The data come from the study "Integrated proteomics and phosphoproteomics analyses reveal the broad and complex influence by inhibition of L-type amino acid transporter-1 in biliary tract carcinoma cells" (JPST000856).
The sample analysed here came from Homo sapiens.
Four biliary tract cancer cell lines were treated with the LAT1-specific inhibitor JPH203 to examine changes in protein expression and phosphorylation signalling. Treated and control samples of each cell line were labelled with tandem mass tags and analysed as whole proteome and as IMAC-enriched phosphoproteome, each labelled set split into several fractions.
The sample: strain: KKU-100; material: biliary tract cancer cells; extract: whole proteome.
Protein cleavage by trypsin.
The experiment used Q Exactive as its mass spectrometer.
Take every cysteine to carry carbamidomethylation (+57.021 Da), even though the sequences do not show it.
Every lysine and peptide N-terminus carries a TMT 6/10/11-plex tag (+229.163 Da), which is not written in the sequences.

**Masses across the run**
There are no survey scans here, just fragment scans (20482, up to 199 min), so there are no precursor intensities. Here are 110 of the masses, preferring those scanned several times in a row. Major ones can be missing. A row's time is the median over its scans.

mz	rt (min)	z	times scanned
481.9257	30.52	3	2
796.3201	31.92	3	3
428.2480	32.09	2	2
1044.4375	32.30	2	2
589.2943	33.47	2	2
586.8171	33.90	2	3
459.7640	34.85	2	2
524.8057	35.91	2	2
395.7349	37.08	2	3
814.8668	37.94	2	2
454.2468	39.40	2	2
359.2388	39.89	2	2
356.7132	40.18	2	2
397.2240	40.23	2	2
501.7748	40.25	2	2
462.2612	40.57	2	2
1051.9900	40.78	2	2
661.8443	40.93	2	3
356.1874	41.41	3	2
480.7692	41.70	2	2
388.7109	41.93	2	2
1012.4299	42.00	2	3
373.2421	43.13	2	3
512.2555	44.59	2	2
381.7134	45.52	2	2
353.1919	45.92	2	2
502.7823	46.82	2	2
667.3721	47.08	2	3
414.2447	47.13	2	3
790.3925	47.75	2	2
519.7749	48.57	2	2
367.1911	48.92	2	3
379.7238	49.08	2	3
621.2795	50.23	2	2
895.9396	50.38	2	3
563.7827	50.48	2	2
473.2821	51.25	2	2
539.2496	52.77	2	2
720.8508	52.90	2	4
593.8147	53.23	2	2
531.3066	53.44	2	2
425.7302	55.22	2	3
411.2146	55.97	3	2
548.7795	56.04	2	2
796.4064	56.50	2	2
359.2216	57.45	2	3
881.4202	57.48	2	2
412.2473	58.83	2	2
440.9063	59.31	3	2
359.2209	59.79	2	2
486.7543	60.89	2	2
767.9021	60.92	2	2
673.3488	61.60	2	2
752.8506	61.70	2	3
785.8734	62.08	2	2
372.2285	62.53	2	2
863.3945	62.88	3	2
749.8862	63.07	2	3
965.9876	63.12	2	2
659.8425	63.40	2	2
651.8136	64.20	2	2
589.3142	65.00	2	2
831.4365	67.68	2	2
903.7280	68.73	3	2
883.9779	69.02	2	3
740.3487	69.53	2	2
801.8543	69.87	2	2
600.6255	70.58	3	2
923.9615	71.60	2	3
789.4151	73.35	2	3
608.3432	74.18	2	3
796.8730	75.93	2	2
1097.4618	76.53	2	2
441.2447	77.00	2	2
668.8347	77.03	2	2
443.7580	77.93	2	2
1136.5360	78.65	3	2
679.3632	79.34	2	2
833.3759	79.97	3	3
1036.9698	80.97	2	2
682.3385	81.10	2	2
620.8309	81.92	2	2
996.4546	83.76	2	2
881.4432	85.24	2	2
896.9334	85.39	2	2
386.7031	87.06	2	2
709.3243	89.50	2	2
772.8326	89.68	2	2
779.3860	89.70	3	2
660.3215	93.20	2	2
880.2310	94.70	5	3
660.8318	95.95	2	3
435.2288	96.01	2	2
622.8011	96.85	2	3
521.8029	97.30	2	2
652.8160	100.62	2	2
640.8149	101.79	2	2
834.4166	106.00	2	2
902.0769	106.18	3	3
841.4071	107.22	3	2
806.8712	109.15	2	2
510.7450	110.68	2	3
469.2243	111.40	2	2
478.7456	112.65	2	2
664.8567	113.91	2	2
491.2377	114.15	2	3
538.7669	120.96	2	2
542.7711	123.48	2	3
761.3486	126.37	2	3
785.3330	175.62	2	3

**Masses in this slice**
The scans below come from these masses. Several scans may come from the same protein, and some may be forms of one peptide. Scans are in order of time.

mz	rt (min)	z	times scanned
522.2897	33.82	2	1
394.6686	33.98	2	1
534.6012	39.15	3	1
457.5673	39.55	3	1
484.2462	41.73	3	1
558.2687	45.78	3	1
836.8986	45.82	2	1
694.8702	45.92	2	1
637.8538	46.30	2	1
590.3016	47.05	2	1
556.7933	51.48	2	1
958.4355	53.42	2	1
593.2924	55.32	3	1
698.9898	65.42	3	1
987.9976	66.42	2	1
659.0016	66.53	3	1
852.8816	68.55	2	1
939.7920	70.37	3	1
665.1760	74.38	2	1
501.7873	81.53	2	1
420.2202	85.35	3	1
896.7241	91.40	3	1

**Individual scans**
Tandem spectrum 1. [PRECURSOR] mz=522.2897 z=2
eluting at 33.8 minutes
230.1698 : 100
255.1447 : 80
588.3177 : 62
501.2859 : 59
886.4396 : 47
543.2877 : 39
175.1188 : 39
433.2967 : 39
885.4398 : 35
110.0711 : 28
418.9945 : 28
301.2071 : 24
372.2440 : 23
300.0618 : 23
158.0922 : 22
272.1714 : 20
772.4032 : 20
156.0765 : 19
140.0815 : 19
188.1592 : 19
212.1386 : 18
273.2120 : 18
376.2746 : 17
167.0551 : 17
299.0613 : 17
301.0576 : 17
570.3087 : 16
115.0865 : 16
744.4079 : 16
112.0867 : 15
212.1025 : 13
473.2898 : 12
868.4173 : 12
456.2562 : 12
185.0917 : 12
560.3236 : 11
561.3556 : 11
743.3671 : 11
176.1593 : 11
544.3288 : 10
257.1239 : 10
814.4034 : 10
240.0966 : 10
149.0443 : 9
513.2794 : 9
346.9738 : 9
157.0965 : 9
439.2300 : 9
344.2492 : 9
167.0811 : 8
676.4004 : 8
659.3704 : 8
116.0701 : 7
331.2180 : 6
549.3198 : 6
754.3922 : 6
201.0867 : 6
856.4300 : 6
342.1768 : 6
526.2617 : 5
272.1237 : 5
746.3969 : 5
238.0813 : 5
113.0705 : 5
Peak labels:
R-NH3 immonium	112.0867
int. SP-CO	157.0965
y(1)-NH3	158.0922
int. SP-H2O	167.0811
y(1)	175.1188
int. SP	185.0917
int. AE	201.0867
whole tag	230.1698
y(2)-NH3	255.1447
int. SPS	272.1237
y(2)	272.1714
a(1)	273.2120
b(1)	301.2071
y(3)-NH3	342.1768
a(2)	344.2492
b(2)	372.2440
y(4)-NH3	439.2300
y(4)	456.2562
a(3)	473.2898
b(3)	501.2859
p-H2O^2	513.2794
y(5)-NH3	526.2617
y(5)	543.2877
a(4)	560.3236
b(4)-H2O	570.3087
b(4)	588.3177
y(7)	743.3671
a(6)	744.4079
b(6)-H2O	754.3922
b(6)	772.4032
Candidate: AAESPSPR
Chance of being right: 99%

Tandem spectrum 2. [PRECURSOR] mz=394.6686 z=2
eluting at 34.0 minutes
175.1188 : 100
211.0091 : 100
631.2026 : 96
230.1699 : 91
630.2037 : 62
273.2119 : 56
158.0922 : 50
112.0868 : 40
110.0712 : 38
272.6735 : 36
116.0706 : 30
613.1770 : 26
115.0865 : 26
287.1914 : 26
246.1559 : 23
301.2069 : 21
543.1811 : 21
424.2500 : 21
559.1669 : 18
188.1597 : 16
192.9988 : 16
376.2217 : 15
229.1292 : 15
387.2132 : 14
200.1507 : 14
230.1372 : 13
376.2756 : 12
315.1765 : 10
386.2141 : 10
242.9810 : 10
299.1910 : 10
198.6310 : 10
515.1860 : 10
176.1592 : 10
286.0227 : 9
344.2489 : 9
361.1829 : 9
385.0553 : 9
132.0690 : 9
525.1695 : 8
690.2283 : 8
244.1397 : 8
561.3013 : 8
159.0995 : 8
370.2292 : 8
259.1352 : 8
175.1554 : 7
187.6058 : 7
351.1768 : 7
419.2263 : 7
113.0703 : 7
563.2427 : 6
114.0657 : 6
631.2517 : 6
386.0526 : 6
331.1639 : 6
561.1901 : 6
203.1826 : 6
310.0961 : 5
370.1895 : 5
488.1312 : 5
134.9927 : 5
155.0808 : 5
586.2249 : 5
Peak labels: -
Candidate: unidentified

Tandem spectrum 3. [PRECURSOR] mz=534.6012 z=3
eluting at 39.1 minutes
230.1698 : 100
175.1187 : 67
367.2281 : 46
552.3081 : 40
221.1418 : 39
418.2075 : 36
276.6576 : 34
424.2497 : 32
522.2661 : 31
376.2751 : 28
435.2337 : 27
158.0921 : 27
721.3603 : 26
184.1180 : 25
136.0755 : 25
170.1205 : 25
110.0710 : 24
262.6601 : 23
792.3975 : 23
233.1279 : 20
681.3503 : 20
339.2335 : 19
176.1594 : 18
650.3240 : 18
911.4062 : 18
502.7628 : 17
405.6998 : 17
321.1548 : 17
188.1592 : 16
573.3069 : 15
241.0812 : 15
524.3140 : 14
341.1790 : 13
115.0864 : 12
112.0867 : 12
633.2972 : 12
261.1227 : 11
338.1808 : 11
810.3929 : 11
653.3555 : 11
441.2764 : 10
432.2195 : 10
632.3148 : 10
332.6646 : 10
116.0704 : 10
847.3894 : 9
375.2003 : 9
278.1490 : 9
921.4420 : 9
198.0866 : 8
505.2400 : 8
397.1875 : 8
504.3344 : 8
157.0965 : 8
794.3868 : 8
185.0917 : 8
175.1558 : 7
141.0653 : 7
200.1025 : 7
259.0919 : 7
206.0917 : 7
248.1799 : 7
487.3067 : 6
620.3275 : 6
Peak labels:
H immonium	110.0710
R-NH3 immonium	112.0867
Y immonium	136.0755
int. SP-CO	157.0965
y(1)-NH3	158.0921
y(1)	175.1187
b(1)^2	184.1180
int. SP	185.0917
int. AQ	200.1025
whole tag	230.1698
int. PY-CO	233.1279
int. EE-H2O	241.0812
int. EE	259.0919
int. PY	261.1227
b(3)^2	276.6576
y(2)-NH3	321.1548
b(4)-NH3^2	332.6646
y(2)	338.1808
a(1)	339.2335
b(4)^2	341.1790
b(1)	367.2281
b(5)-NH3^2	397.1875
b(5)^2	405.6998
y(3)-NH3	418.2075
b(2)	424.2497
y(3)	435.2337
y(4)-NH3	505.2400
y(4)	522.2661
a(3)	524.3140
b(3)	552.3081
y(5)-H2O	632.3148
y(5)-NH3	633.2972
y(5)	650.3240
a(4)	653.3555
b(4)	681.3503
y(6)	721.3603
y(7)	792.3975
b(5)	810.3929
y(8)	921.4420
Candidate: HGQEEAAQSPYR
Chance of being right: 99%

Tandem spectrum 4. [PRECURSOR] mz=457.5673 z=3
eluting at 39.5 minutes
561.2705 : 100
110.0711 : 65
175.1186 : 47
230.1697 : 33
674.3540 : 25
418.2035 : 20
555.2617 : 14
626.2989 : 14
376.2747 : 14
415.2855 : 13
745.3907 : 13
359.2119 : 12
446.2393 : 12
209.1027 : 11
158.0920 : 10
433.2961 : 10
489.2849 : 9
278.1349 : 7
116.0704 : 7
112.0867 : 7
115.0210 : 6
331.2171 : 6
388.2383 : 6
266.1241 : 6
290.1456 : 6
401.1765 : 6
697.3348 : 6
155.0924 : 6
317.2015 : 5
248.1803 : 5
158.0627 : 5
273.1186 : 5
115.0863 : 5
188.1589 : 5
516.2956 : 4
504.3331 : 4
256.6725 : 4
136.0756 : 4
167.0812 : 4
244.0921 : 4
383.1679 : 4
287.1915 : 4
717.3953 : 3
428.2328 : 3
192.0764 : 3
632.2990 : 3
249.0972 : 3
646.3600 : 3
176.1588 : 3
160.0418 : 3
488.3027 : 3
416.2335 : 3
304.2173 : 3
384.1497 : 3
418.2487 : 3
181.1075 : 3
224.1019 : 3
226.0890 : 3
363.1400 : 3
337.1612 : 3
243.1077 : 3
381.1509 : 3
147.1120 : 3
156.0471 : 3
Peak labels:
H immonium	110.0711
R-NH3 immonium	112.0867
y(1)-NH3	158.0920
y(1)	175.1186
int. AH-CO	181.1075
int. AH	209.1027
whole tag	230.1697
int. QD	244.0921
int. HQ	266.1241
y(2)-NH3	273.1186
y(4)^2	278.1349
y(2)	290.1456
a(1)	331.2171
int. AHQ	337.1612
b(1)	359.2119
int. HQD	381.1509
y(3)-NH3	401.1765
y(3)	418.2035
a(2)	418.2487
b(2)-H2O	428.2328
b(2)	446.2393
y(4)	555.2617
b(3)	561.2705
y(5)	626.2989
a(4)	646.3600
b(4)	674.3540
y(6)	697.3348
a(5)	717.3953
b(5)	745.3907
Candidate: ESDLAAHQDR
Chance of being right: 99%

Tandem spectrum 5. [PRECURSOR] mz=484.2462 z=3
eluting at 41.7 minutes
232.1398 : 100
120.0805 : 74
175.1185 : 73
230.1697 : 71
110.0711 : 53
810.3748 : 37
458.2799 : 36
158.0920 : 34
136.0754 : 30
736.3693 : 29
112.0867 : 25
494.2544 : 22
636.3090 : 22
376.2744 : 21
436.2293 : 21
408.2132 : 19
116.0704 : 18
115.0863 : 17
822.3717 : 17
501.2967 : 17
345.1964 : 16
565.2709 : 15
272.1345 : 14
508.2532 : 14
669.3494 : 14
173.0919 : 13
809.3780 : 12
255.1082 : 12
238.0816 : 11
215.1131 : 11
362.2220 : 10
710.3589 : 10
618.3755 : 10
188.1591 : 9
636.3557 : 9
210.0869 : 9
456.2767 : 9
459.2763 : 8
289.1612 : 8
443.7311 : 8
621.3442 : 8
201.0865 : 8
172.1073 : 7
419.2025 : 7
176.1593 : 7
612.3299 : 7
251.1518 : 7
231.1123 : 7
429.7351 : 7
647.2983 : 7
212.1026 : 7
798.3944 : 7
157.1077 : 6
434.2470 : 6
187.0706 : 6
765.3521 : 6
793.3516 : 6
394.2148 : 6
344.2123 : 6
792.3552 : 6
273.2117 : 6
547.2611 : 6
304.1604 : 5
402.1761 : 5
Peak labels:
R-NH3 immonium	112.0867
F immonium	120.0805
y(1)-H2O	157.1077
y(1)-NH3	158.0920
y(1)	175.1185
whole tag	230.1697
b(2)^2	251.1518
y(2)-NH3	272.1345
y(2)	289.1612
b(1)	345.1964
b(5)^2	408.2132
y(3)-NH3	419.2025
y(3)	436.2293
b(6)^2	443.7311
b(2)	501.2967
b(7)^2	508.2532
y(4)-H2O	547.2611
y(4)	565.2709
b(3)-NH3	612.3299
y(5)	636.3090
b(4)-NH3	669.3494
y(6)	765.3521
b(5)-NH3	798.3944
y(7)	822.3717
Candidate: DRQGEAEFNR
Chance of being right: 99%

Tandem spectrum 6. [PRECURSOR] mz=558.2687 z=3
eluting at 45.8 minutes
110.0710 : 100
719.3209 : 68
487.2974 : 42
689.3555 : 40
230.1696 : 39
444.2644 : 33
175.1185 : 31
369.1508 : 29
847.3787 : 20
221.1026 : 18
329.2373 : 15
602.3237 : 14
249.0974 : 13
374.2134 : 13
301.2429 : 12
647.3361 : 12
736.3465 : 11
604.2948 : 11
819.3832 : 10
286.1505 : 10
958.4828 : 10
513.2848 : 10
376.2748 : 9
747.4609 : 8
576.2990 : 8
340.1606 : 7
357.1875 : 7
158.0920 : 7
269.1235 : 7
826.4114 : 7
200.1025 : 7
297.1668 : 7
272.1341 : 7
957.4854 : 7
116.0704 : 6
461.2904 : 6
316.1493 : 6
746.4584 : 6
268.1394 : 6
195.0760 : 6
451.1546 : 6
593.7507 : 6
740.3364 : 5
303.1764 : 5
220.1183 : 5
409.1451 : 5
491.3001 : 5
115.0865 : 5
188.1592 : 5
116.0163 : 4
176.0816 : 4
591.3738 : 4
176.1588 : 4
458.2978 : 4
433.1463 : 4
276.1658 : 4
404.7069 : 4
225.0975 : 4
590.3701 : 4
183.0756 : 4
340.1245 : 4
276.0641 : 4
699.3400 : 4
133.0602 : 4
Peak labels:
H immonium	110.0710
y(1)-NH3	158.0920
y(1)	175.1185
int. AQ	200.1025
int. HS	225.0975
whole tag	230.1696
int. DC	276.0641
y(2)-NH3	286.1505
a(1)	301.2429
y(2)	303.1764
int. SDI	316.1493
b(1)	329.2373
int. HSD	340.1245
y(3)-NH3	357.1875
y(3)	374.2134
y(7)-H2O^2	404.7069
b(2)	444.2644
y(4)	487.2974
a(3)	576.2990
b(8)^2	593.7507
y(5)	602.3237
b(3)	604.2948
y(6)	689.3555
b(4)	719.3209
a(5)	819.3832
y(7)	826.4114
b(5)	847.3787
Candidate: VDCDQHSDIAQR
Chance of being right: 99%

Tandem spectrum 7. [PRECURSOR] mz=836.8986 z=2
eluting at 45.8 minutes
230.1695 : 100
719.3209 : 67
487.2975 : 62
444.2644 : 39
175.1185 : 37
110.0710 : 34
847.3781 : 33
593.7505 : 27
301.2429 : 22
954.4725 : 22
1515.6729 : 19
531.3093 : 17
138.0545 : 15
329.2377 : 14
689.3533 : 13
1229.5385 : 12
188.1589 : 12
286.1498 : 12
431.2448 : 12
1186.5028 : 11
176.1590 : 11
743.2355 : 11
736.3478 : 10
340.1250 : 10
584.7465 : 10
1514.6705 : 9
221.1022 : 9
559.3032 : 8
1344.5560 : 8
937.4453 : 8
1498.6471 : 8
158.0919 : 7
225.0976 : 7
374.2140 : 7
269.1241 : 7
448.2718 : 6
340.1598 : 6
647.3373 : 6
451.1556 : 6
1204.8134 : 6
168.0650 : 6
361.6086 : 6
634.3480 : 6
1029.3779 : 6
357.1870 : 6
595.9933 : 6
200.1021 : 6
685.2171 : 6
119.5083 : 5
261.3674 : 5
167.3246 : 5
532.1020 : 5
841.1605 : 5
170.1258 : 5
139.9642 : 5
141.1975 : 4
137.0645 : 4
The same neutral mass as scan 6, at another charge and at about the same time. The peaks in common include that scan's b(2), b(4), b(5), b(8)^2, y(1), y(3), y(4) and y(6).
Peak labels:
H immonium	110.0710
y(1)-NH3	158.0919
y(1)	175.1185
int. AQ	200.1021
int. HS	225.0976
whole tag	230.1695
y(2)-NH3	286.1498
a(1)	301.2429
b(1)	329.2377
int. HSD	340.1250
y(3)-NH3	357.1870
y(3)	374.2140
b(2)	444.2644
y(4)	487.2975
b(8)-H2O^2	584.7465
b(8)^2	593.7505
y(6)	689.3533
b(4)	719.3209
b(5)	847.3781
y(8)-NH3	937.4453
y(8)	954.4725
b(8)	1186.5028
y(10)	1229.5385
y(11)	1344.5560
Candidate: VDCDQHSDIAQR
Chance of being right: 99%

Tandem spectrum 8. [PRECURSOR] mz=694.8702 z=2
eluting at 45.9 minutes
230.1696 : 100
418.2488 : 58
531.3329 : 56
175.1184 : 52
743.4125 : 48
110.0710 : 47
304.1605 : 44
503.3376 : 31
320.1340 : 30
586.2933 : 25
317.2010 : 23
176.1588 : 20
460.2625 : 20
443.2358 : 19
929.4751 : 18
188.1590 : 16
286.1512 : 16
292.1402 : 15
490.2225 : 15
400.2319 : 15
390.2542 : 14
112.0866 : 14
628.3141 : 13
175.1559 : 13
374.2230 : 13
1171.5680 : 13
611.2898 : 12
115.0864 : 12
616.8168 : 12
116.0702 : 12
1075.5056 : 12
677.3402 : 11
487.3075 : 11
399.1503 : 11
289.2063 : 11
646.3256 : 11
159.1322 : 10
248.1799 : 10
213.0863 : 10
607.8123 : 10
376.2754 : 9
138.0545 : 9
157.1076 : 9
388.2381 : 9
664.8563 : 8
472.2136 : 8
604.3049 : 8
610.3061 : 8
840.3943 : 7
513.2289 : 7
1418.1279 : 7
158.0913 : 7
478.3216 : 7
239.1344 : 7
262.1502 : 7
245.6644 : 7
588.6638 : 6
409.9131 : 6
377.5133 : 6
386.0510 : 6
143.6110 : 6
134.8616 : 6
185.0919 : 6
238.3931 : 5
Peak labels:
R-NH3 immonium	112.0866
y(1)-H2O	157.1076
y(1)-NH3	158.0913
y(1)	175.1184
int. PD-CO	185.0919
int. PD	213.0863
whole tag	230.1696
y(2)-H2O	286.1512
a(1)	289.2063
y(2)	304.1605
b(1)	317.2010
a(2)	390.2542
int. PDAD	399.1503
b(2)	418.2488
y(3)-NH3	443.2358
y(3)	460.2625
int. ADRE	472.2136
a(3)	503.3376
b(3)	531.3329
b(9)^2	607.8123
y(5)-H2O	628.3141
y(5)	646.3256
b(5)	743.4125
y(7)-H2O	840.3943
b(7)	929.4751
Candidate: STLPDADRER
Chance of being right: 99%

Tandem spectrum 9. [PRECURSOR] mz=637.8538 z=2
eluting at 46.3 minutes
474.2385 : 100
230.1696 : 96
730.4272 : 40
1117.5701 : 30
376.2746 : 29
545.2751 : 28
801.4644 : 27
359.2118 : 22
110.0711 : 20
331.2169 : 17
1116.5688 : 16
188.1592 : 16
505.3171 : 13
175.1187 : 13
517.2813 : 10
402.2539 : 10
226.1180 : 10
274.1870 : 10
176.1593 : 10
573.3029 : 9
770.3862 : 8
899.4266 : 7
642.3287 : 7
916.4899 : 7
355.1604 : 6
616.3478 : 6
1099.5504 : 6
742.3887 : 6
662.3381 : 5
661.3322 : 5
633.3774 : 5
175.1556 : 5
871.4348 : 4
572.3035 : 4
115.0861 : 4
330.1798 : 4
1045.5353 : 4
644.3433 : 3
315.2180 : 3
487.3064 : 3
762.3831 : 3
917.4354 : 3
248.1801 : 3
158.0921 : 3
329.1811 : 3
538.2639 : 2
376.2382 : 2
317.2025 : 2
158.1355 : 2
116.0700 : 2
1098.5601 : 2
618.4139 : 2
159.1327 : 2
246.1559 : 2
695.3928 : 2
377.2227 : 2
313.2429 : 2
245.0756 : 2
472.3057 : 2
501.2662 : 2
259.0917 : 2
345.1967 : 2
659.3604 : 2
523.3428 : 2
Peak labels:
int. PQ	226.1180
whole tag	230.1696
a(1)	331.2169
int. PQE	355.1604
b(1)	359.2118
y(1)	376.2746
b(2)	474.2385
y(2)-H2O	487.3064
y(2)	505.3171
a(3)	517.2813
b(3)	545.2751
y(3)-NH3	616.3478
y(3)	633.3774
b(4)	642.3287
y(4)	730.4272
a(5)	742.3887
b(5)	770.3862
y(5)	801.4644
a(6)	871.4348
b(6)	899.4266
y(6)	916.4899
Candidate: EDAPQEK
Chance of being right: 99%

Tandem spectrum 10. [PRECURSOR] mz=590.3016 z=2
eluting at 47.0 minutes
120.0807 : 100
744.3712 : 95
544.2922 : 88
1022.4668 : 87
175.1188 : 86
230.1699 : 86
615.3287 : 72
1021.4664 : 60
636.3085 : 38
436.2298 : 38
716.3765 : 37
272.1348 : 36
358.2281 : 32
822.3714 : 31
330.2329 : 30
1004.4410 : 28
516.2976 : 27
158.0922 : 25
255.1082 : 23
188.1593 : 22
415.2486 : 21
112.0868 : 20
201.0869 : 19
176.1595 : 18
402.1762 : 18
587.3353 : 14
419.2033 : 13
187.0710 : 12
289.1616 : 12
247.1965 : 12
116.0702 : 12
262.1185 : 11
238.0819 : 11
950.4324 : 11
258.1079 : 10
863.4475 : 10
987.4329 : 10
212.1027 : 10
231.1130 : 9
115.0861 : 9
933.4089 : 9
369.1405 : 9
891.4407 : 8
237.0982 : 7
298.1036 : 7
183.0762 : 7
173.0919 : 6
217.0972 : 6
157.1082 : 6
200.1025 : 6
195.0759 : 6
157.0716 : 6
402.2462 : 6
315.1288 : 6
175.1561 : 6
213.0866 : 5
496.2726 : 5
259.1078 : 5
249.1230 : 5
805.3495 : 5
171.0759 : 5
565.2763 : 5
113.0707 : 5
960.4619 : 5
Compared with scan 5, this peptide measures about 271.13 Da lighter. Shared peaks include that scan's y(1), y(2), y(3), y(4), y(5) and y(7).
Peak labels:
R-NH3 immonium	112.0868
F immonium	120.0807
y(1)-H2O	157.1082
y(1)-NH3	158.0922
int. EA-CO	173.0919
y(1)	175.1188
int. EA-H2O	183.0762
int. GE	187.0710
int. EA	201.0869
whole tag	230.1699
int. GEA	258.1079
int. FN	262.1185
y(2)-NH3	272.1348
y(2)	289.1616
a(1)	330.2329
b(1)	358.2281
b(2)	415.2486
y(3)-NH3	419.2033
y(3)	436.2298
a(3)	516.2976
b(3)	544.2922
y(4)	565.2763
a(4)	587.3353
b(4)	615.3287
y(5)	636.3085
a(5)	716.3765
b(5)	744.3712
y(7)-NH3	805.3495
y(7)	822.3714
a(6)	863.4475
b(6)	891.4407
Candidate: QGEAEFNR
Chance of being right: 99%

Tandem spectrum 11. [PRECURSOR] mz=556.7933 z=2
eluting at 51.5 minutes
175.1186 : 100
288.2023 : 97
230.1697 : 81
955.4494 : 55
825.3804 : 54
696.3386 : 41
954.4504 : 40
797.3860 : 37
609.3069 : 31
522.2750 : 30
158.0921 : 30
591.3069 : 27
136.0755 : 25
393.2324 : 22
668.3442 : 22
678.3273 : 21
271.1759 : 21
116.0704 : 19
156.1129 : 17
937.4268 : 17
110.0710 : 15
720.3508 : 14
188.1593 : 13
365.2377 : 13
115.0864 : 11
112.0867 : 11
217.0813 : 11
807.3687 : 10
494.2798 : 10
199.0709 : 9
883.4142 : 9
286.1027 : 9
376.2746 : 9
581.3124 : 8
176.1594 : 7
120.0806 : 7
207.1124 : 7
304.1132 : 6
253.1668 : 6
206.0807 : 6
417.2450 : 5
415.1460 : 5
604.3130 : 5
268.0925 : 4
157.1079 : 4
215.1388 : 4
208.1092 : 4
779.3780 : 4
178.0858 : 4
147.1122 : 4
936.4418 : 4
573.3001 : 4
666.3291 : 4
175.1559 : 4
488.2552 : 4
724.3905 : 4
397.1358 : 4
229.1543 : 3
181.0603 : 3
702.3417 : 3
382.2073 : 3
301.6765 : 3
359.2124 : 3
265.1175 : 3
Peak labels:
R-NH3 immonium	112.0867
Y immonium	136.0755
y(1)-H2O	157.1079
y(1)-NH3	158.0921
y(1)	175.1186
int. ES-H2O	199.0709
int. ES	217.0813
whole tag	230.1697
y(2)-NH3	271.1759
int. ESS-H2O	286.1027
y(2)	288.2023
int. ESS	304.1132
a(1)	365.2377
b(1)	393.2324
y(3)	417.2450
a(2)	494.2798
b(2)	522.2750
y(5)-H2O	573.3001
a(3)	581.3124
y(5)	591.3069
b(3)	609.3069
a(4)	668.3442
b(4)-H2O	678.3273
b(4)	696.3386
y(6)-H2O	702.3417
y(6)	720.3508
a(5)	797.3860
b(5)-H2O	807.3687
b(5)	825.3804
Candidate: YESSEIR
Chance of being right: 99%

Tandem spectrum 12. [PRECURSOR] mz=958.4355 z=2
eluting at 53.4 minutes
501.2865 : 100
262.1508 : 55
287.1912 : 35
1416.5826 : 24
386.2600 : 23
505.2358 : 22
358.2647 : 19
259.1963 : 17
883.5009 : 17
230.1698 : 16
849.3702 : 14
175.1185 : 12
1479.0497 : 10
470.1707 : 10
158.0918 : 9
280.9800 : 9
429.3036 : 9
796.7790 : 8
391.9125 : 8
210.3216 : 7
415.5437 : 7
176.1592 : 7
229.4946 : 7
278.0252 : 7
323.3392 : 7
Peak labels:
y(1)-NH3	158.0918
y(1)	175.1185
whole tag	230.1698
a(1)	259.1963
y(2)	262.1508
b(1)	287.1912
a(2)	358.2647
b(2)	386.2600
int. PPCD	470.1707
b(3)	501.2865
y(4)	505.2358
y(8)	849.3702
Candidate: GVDPPPCDAGTDQDSR
Chance of being right: 90%

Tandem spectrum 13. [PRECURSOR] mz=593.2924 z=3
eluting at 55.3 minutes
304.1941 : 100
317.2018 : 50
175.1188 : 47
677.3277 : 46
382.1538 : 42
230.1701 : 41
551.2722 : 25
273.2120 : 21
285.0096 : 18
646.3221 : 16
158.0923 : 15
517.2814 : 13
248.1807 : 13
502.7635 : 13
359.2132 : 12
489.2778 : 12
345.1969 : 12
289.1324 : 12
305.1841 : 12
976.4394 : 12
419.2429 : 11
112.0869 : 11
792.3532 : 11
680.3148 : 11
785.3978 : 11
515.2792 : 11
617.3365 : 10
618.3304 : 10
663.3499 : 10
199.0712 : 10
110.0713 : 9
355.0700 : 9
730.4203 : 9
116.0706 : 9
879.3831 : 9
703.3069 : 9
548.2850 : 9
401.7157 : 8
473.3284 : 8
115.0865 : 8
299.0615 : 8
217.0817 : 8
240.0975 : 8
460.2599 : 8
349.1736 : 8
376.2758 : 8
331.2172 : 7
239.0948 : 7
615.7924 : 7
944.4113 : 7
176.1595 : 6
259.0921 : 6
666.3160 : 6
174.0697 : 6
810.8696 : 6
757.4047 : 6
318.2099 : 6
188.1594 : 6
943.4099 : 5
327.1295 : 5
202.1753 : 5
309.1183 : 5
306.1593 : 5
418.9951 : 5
Peak labels:
R-NH3 immonium	112.0869
y(1)-NH3	158.0923
y(1)	175.1188
whole tag	230.1701
y(2)-NH3	289.1324
y(2)	306.1593
a(1)	331.2172
b(1)	359.2132
b(5)^2	401.7157
y(3)	419.2429
b(2)	460.2599
b(3)	517.2814
y(4)	548.2850
b(8)^2	551.2722
b(9)^2	615.7924
a(4)	618.3304
b(4)	646.3221
y(5)	677.3277
b(10)^2	680.3148
b(5)-NH3	785.3978
y(6)	792.3532
y(7)	879.3831
y(8)	976.4394
Candidate: ETGERPSN[+0.9840]EEIMR
Chance of being right: 99%

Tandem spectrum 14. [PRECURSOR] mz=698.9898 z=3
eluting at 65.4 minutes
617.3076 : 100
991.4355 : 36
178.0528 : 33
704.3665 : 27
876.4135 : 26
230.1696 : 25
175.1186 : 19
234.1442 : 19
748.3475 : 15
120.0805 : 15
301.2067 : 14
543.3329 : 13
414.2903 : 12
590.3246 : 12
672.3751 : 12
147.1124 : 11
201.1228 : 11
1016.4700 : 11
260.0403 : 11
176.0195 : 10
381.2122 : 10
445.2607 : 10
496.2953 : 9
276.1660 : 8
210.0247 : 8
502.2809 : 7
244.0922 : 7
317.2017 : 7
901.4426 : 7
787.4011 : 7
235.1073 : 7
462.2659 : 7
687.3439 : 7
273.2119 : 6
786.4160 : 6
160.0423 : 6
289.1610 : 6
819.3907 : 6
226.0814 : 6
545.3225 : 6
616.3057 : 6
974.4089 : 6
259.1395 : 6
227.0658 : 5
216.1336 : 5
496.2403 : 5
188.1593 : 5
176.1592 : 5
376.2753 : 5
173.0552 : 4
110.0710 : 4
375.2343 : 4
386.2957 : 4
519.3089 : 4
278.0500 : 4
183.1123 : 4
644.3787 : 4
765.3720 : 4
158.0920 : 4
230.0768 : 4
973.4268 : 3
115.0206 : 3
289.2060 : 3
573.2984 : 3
Peak labels: -
Candidate: unidentified

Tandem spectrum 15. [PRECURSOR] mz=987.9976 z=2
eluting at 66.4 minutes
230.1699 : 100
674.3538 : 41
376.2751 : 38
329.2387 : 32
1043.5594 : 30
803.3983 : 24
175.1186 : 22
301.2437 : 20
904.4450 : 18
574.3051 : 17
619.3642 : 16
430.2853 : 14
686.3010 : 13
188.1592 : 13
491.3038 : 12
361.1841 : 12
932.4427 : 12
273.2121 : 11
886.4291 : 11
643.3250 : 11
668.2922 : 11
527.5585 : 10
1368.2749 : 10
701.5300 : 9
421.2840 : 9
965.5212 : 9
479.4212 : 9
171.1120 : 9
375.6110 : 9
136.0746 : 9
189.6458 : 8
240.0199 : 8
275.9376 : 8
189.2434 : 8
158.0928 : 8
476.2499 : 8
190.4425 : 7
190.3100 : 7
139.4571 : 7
Peak labels:
whole tag	230.1699
a(1)	301.2437
b(1)	329.2387
y(1)	376.2751
b(2)	430.2853
y(2)	491.3038
y(3)	619.3642
int. PPTEQD	668.2922
b(4)	674.3538
b(5)	803.3983
a(6)	904.4450
b(6)	932.4427
y(7)	1043.5594
Candidate: VTEDEEPPTEQDK
Chance of being right: 99%

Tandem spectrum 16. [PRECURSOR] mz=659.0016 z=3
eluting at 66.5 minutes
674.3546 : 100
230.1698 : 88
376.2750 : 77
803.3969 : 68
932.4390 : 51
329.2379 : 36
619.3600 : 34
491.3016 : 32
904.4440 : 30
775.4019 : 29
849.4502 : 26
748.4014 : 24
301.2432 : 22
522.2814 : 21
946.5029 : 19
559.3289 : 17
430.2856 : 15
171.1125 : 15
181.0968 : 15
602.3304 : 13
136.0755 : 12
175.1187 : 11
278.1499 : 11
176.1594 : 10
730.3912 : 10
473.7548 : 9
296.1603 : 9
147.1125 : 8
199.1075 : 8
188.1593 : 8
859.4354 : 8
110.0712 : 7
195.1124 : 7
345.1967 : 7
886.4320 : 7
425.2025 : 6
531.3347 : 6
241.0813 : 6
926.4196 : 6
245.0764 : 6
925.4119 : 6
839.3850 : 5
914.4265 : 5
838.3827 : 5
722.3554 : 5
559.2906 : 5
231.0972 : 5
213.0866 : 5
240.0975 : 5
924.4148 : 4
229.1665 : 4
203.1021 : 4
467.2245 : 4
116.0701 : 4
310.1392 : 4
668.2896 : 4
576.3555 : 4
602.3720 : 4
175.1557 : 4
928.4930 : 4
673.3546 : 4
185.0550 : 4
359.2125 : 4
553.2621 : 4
Same neutral mass as scan 15, in a different charge state and at about the same time. Recurring here: scan 15's b(1), b(2), b(4), b(5), b(6), y(1), y(2) and y(3).
Peak labels:
int. PT-CO	171.1125
int. PT-H2O	181.0968
int. PP	195.1124
int. PT	199.1075
int. TE-CO	203.1021
int. TE-H2O	213.0866
whole tag	230.1698
int. TE	231.0972
int. ED	245.0764
int. PPT-H2O	278.1499
int. PPT	296.1603
a(1)	301.2432
b(1)	329.2379
y(1)	376.2750
int. EPPT	425.2025
b(2)	430.2856
y(6)^2	473.7548
y(2)	491.3016
y(7)^2	522.2814
a(3)	531.3347
int. PPTEQ	553.2621
b(3)	559.3289
y(3)-NH3	602.3304
y(3)	619.3600
int. PPTEQD	668.2896
b(4)	674.3546
y(4)-H2O	730.3912
y(4)	748.4014
a(5)	775.4019
b(5)	803.3969
y(5)	849.4502
a(6)	904.4440
b(6)-H2O	914.4265
y(6)-H2O	928.4930
b(6)	932.4390
y(6)	946.5029
Candidate: VTEDEEPPTEQDK
Chance of being right: 99%

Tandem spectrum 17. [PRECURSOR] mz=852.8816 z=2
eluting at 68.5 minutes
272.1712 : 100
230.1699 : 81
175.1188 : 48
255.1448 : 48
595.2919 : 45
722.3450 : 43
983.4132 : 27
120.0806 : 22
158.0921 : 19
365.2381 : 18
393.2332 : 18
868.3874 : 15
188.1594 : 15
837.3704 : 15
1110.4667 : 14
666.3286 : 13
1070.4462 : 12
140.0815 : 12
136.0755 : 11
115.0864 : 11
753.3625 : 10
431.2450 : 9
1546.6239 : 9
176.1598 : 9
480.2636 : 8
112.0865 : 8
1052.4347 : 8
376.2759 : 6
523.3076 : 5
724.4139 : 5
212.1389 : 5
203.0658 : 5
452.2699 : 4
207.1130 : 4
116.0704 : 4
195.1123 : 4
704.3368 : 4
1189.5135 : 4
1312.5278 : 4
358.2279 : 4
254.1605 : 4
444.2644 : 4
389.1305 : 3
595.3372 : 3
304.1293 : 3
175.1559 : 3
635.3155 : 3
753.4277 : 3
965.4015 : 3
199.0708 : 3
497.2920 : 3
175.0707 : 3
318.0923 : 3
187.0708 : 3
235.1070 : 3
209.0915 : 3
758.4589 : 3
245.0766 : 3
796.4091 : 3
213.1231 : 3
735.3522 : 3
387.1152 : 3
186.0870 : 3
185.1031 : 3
Peak labels:
R-NH3 immonium	112.0865
F immonium	120.0806
Y immonium	136.0755
y(1)-NH3	158.0921
int. SD-CO	175.0707
y(1)	175.1188
int. DA	187.0708
int. SD	203.0658
int. SF-CO	207.1130
whole tag	230.1699
int. SF	235.1070
y(2)-H2O	254.1605
y(2)-NH3	255.1448
y(2)	272.1712
int. SDD	318.0923
a(1)	365.2381
int. DASD	389.1305
b(1)	393.2332
a(2)	452.2699
b(2)	480.2636
b(3)	595.2919
y(5)	635.3155
b(4)	666.3286
y(6)-H2O	704.3368
y(6)	722.3450
b(5)-H2O	735.3522
b(5)	753.3625
y(7)	837.3704
b(6)	868.3874
b(7)-H2O	965.4015
b(7)	983.4132
b(8)-H2O	1052.4347
b(8)	1070.4462
y(10)	1110.4667
y(12)	1312.5278
Candidate: YSDASDDSFSEPR
Chance of being right: 99%

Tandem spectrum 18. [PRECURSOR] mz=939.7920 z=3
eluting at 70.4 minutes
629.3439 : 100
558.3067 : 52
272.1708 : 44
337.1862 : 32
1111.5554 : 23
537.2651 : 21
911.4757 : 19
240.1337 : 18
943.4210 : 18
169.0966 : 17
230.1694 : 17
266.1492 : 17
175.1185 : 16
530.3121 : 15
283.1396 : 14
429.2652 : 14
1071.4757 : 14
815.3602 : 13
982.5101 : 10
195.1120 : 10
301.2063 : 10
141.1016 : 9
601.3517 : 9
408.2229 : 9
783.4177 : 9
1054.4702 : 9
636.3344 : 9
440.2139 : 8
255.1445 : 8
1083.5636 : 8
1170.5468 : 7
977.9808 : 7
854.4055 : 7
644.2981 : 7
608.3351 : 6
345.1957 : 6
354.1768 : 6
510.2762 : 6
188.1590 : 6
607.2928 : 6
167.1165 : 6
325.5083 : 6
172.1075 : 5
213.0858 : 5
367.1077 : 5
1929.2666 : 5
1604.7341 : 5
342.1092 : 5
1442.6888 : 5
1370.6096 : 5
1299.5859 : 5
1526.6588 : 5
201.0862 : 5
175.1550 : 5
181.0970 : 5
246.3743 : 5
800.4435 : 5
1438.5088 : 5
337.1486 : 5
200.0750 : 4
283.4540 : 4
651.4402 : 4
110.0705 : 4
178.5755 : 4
Peak labels:
int. AP-CO	141.1016
int. PP-CO	167.1165
int. AP	169.0966
y(1)	175.1185
int. PP	195.1120
int. EA	201.0862
whole tag	230.1694
int. PAA	240.1337
y(2)-NH3	255.1445
int. PPA	266.1492
y(2)	272.1708
int. PGQ	283.1396
b(1)	301.2063
int. PPAA	337.1862
int. APGQ	354.1768
int. PPAAA	408.2229
b(2)	429.2652
int. PAAAE	440.2139
a(3)	530.3121
int. PPAAAE	537.2651
b(3)	558.3067
a(4)	601.3517
b(4)	629.3439
y(5)	644.2981
b(6)	783.4177
y(7)	815.3602
b(7)	911.4757
y(9)	943.4210
b(8)	982.5101
y(10)	1071.4757
a(9)	1083.5636
b(9)	1111.5554
y(11)	1170.5468
y(12)	1299.5859
Candidate: AQEAPGQAEPPAAAEVQGAGNENEPR
Chance of being right: 99%

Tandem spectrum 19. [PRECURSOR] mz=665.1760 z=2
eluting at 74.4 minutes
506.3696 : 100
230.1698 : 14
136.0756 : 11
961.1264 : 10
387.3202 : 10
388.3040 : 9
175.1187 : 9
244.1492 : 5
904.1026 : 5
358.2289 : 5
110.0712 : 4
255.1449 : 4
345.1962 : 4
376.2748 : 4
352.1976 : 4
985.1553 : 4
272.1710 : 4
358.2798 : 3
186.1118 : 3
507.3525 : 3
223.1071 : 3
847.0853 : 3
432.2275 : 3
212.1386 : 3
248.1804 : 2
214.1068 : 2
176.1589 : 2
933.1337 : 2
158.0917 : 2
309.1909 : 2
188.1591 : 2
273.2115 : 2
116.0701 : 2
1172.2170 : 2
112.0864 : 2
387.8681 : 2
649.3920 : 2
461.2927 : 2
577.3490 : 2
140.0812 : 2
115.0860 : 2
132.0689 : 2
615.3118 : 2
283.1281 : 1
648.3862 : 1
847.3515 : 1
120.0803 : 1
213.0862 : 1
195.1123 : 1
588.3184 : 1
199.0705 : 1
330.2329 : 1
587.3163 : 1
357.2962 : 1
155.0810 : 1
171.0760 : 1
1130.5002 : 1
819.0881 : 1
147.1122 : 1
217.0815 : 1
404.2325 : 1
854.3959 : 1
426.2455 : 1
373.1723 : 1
Peak labels: -
Candidate: unknown

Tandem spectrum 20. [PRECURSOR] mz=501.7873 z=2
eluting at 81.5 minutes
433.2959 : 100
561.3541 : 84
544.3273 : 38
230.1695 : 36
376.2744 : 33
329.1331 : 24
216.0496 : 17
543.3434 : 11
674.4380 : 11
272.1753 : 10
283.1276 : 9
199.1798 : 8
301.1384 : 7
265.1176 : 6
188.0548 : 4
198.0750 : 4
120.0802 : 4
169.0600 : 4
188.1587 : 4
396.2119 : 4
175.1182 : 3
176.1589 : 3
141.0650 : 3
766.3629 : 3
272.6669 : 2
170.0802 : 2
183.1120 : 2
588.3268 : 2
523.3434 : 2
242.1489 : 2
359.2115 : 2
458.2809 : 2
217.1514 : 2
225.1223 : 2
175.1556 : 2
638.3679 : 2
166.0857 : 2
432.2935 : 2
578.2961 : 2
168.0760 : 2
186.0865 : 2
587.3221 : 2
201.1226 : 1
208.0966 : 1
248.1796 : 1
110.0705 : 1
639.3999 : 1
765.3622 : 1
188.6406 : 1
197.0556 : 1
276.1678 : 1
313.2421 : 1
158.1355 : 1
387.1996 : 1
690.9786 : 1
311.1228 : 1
Peak labels: -
Candidate: unidentified

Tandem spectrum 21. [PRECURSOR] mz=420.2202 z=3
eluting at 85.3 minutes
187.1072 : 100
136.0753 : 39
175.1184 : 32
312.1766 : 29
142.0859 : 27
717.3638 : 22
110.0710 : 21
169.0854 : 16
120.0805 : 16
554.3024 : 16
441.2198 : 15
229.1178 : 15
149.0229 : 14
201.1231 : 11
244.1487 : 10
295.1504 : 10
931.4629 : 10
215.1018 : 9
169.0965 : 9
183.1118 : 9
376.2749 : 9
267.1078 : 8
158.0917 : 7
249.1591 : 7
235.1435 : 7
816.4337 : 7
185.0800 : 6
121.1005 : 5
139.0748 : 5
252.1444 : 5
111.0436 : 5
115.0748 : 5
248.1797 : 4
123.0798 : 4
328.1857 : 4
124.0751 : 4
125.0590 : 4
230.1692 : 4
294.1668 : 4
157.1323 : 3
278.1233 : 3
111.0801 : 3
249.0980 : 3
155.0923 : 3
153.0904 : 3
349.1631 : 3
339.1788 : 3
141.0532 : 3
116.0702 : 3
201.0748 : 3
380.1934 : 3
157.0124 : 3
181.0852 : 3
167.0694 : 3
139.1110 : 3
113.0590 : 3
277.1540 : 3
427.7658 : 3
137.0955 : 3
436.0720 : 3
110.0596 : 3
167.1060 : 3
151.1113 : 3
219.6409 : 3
Peak labels: -
Candidate: unknown

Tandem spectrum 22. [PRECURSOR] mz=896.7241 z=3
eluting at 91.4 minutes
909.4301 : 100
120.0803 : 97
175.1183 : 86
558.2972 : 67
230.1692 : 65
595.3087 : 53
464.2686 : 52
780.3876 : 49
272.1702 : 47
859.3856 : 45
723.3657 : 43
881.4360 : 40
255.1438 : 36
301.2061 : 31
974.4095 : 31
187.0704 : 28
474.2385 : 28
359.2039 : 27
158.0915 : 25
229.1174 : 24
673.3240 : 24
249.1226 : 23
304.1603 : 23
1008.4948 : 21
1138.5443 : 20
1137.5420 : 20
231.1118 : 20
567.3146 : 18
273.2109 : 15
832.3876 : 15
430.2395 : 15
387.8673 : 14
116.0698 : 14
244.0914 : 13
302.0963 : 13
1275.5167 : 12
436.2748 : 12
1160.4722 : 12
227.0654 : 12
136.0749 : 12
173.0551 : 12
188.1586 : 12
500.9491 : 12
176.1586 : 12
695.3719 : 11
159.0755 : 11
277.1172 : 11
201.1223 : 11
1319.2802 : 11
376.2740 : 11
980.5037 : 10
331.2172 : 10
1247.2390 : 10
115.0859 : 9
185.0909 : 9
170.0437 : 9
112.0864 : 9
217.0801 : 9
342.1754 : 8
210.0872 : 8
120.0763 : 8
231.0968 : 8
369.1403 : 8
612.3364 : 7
Peak labels:
R-NH3 immonium	112.0864
F immonium	120.0803
Y immonium	136.0749
y(1)-NH3	158.0915
int. AS	159.0755
int. DG	173.0551
y(1)	175.1183
int. SP	185.0909
int. GE	187.0704
int. EV-CO	201.1223
int. EV	229.1174
whole tag	230.1692
int. DGA	244.0914
int. EF-CO	249.1226
y(2)-NH3	255.1438
y(2)	272.1702
a(1)	273.2109
int. EF	277.1172
b(1)	301.2061
int. EDG	302.0963
y(3)-NH3	342.1754
y(3)	359.2039
y(4)	430.2395
a(2)	436.2748
b(2)	464.2686
y(6)	558.2972
a(3)	567.3146
b(3)	595.3087
y(7)	673.3240
a(4)	695.3719
b(4)	723.3657
b(5)	780.3876
y(9)	859.3856
a(6)	881.4360
b(6)	909.4301
y(10)	974.4095
a(7)	980.5037
b(7)	1008.4948
b(8)	1137.5420
b(8) 13C	1138.5443
y(12)	1160.4722
Candidate: AYMQGEVEFEDGEN[+0.9840]GEDGAASPR
Chance of being right: 99%

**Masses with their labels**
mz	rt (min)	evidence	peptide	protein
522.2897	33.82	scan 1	AAESPSPR	KIAA1671
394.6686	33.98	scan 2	not assigned	-
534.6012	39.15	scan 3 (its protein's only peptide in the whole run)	HGQEEAAQSPYR	FBXO6 (rests on one peptide)
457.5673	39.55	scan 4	ESDLAAHQDR	ACTN4 (or a close relative)
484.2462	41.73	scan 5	DRQGEAEFNR	ACTN4
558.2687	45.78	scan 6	VDCDQHSDIAQR	ERP44
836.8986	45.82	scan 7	VDCDQHSDIAQR	ERP44
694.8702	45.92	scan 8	STLPDADRER	ACTN4
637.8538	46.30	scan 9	EDAPQEK	KIAA1671
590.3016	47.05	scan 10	QGEAEFNR	ACTN4
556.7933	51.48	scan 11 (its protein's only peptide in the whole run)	YESSEIR	CRELD2 (rests on one peptide)
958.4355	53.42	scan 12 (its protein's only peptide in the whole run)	GVDPPPCDAGTDQDSR	TM7SF3 (rests on one peptide)
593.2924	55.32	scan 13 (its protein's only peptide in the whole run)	ETGERPSN[+0.9840]EEIMR	LETM1 (rests on one peptide)
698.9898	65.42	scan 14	not assigned	-
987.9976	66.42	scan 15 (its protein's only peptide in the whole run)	VTEDEEPPTEQDK	IPO11 (rests on one peptide)
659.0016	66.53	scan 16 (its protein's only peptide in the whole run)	VTEDEEPPTEQDK	IPO11 (rests on one peptide)
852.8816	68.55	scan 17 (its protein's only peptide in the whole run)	YSDASDDSFSEPR	CTPS2 (rests on one peptide)
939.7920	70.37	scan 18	AQEAPGQAEPPAAAEVQGAGNENEPR	NHERF1
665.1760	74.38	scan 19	not assigned	-
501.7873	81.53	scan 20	not assigned	-
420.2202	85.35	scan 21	not assigned	-
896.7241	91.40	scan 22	AYMQGEVEFEDGEN[+0.9840]GEDGAASPR	ITPR1

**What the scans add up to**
- Scans 1 and 9: 2 peptides of Uncharacterized protein KIAA1671 (KIAA1671, Q9BY89). These scans cover residues 399-406 and 1474-1480 of its 1806 residues.
- Scans 4, 5, 8 and 10: 4 peptides of Alpha-actinin-4 (ACTN4, O43707). These scans cover residues 460-469, 575-584 and 804-813 of its 911 residues. 1 of the peptides could also come from a close relative.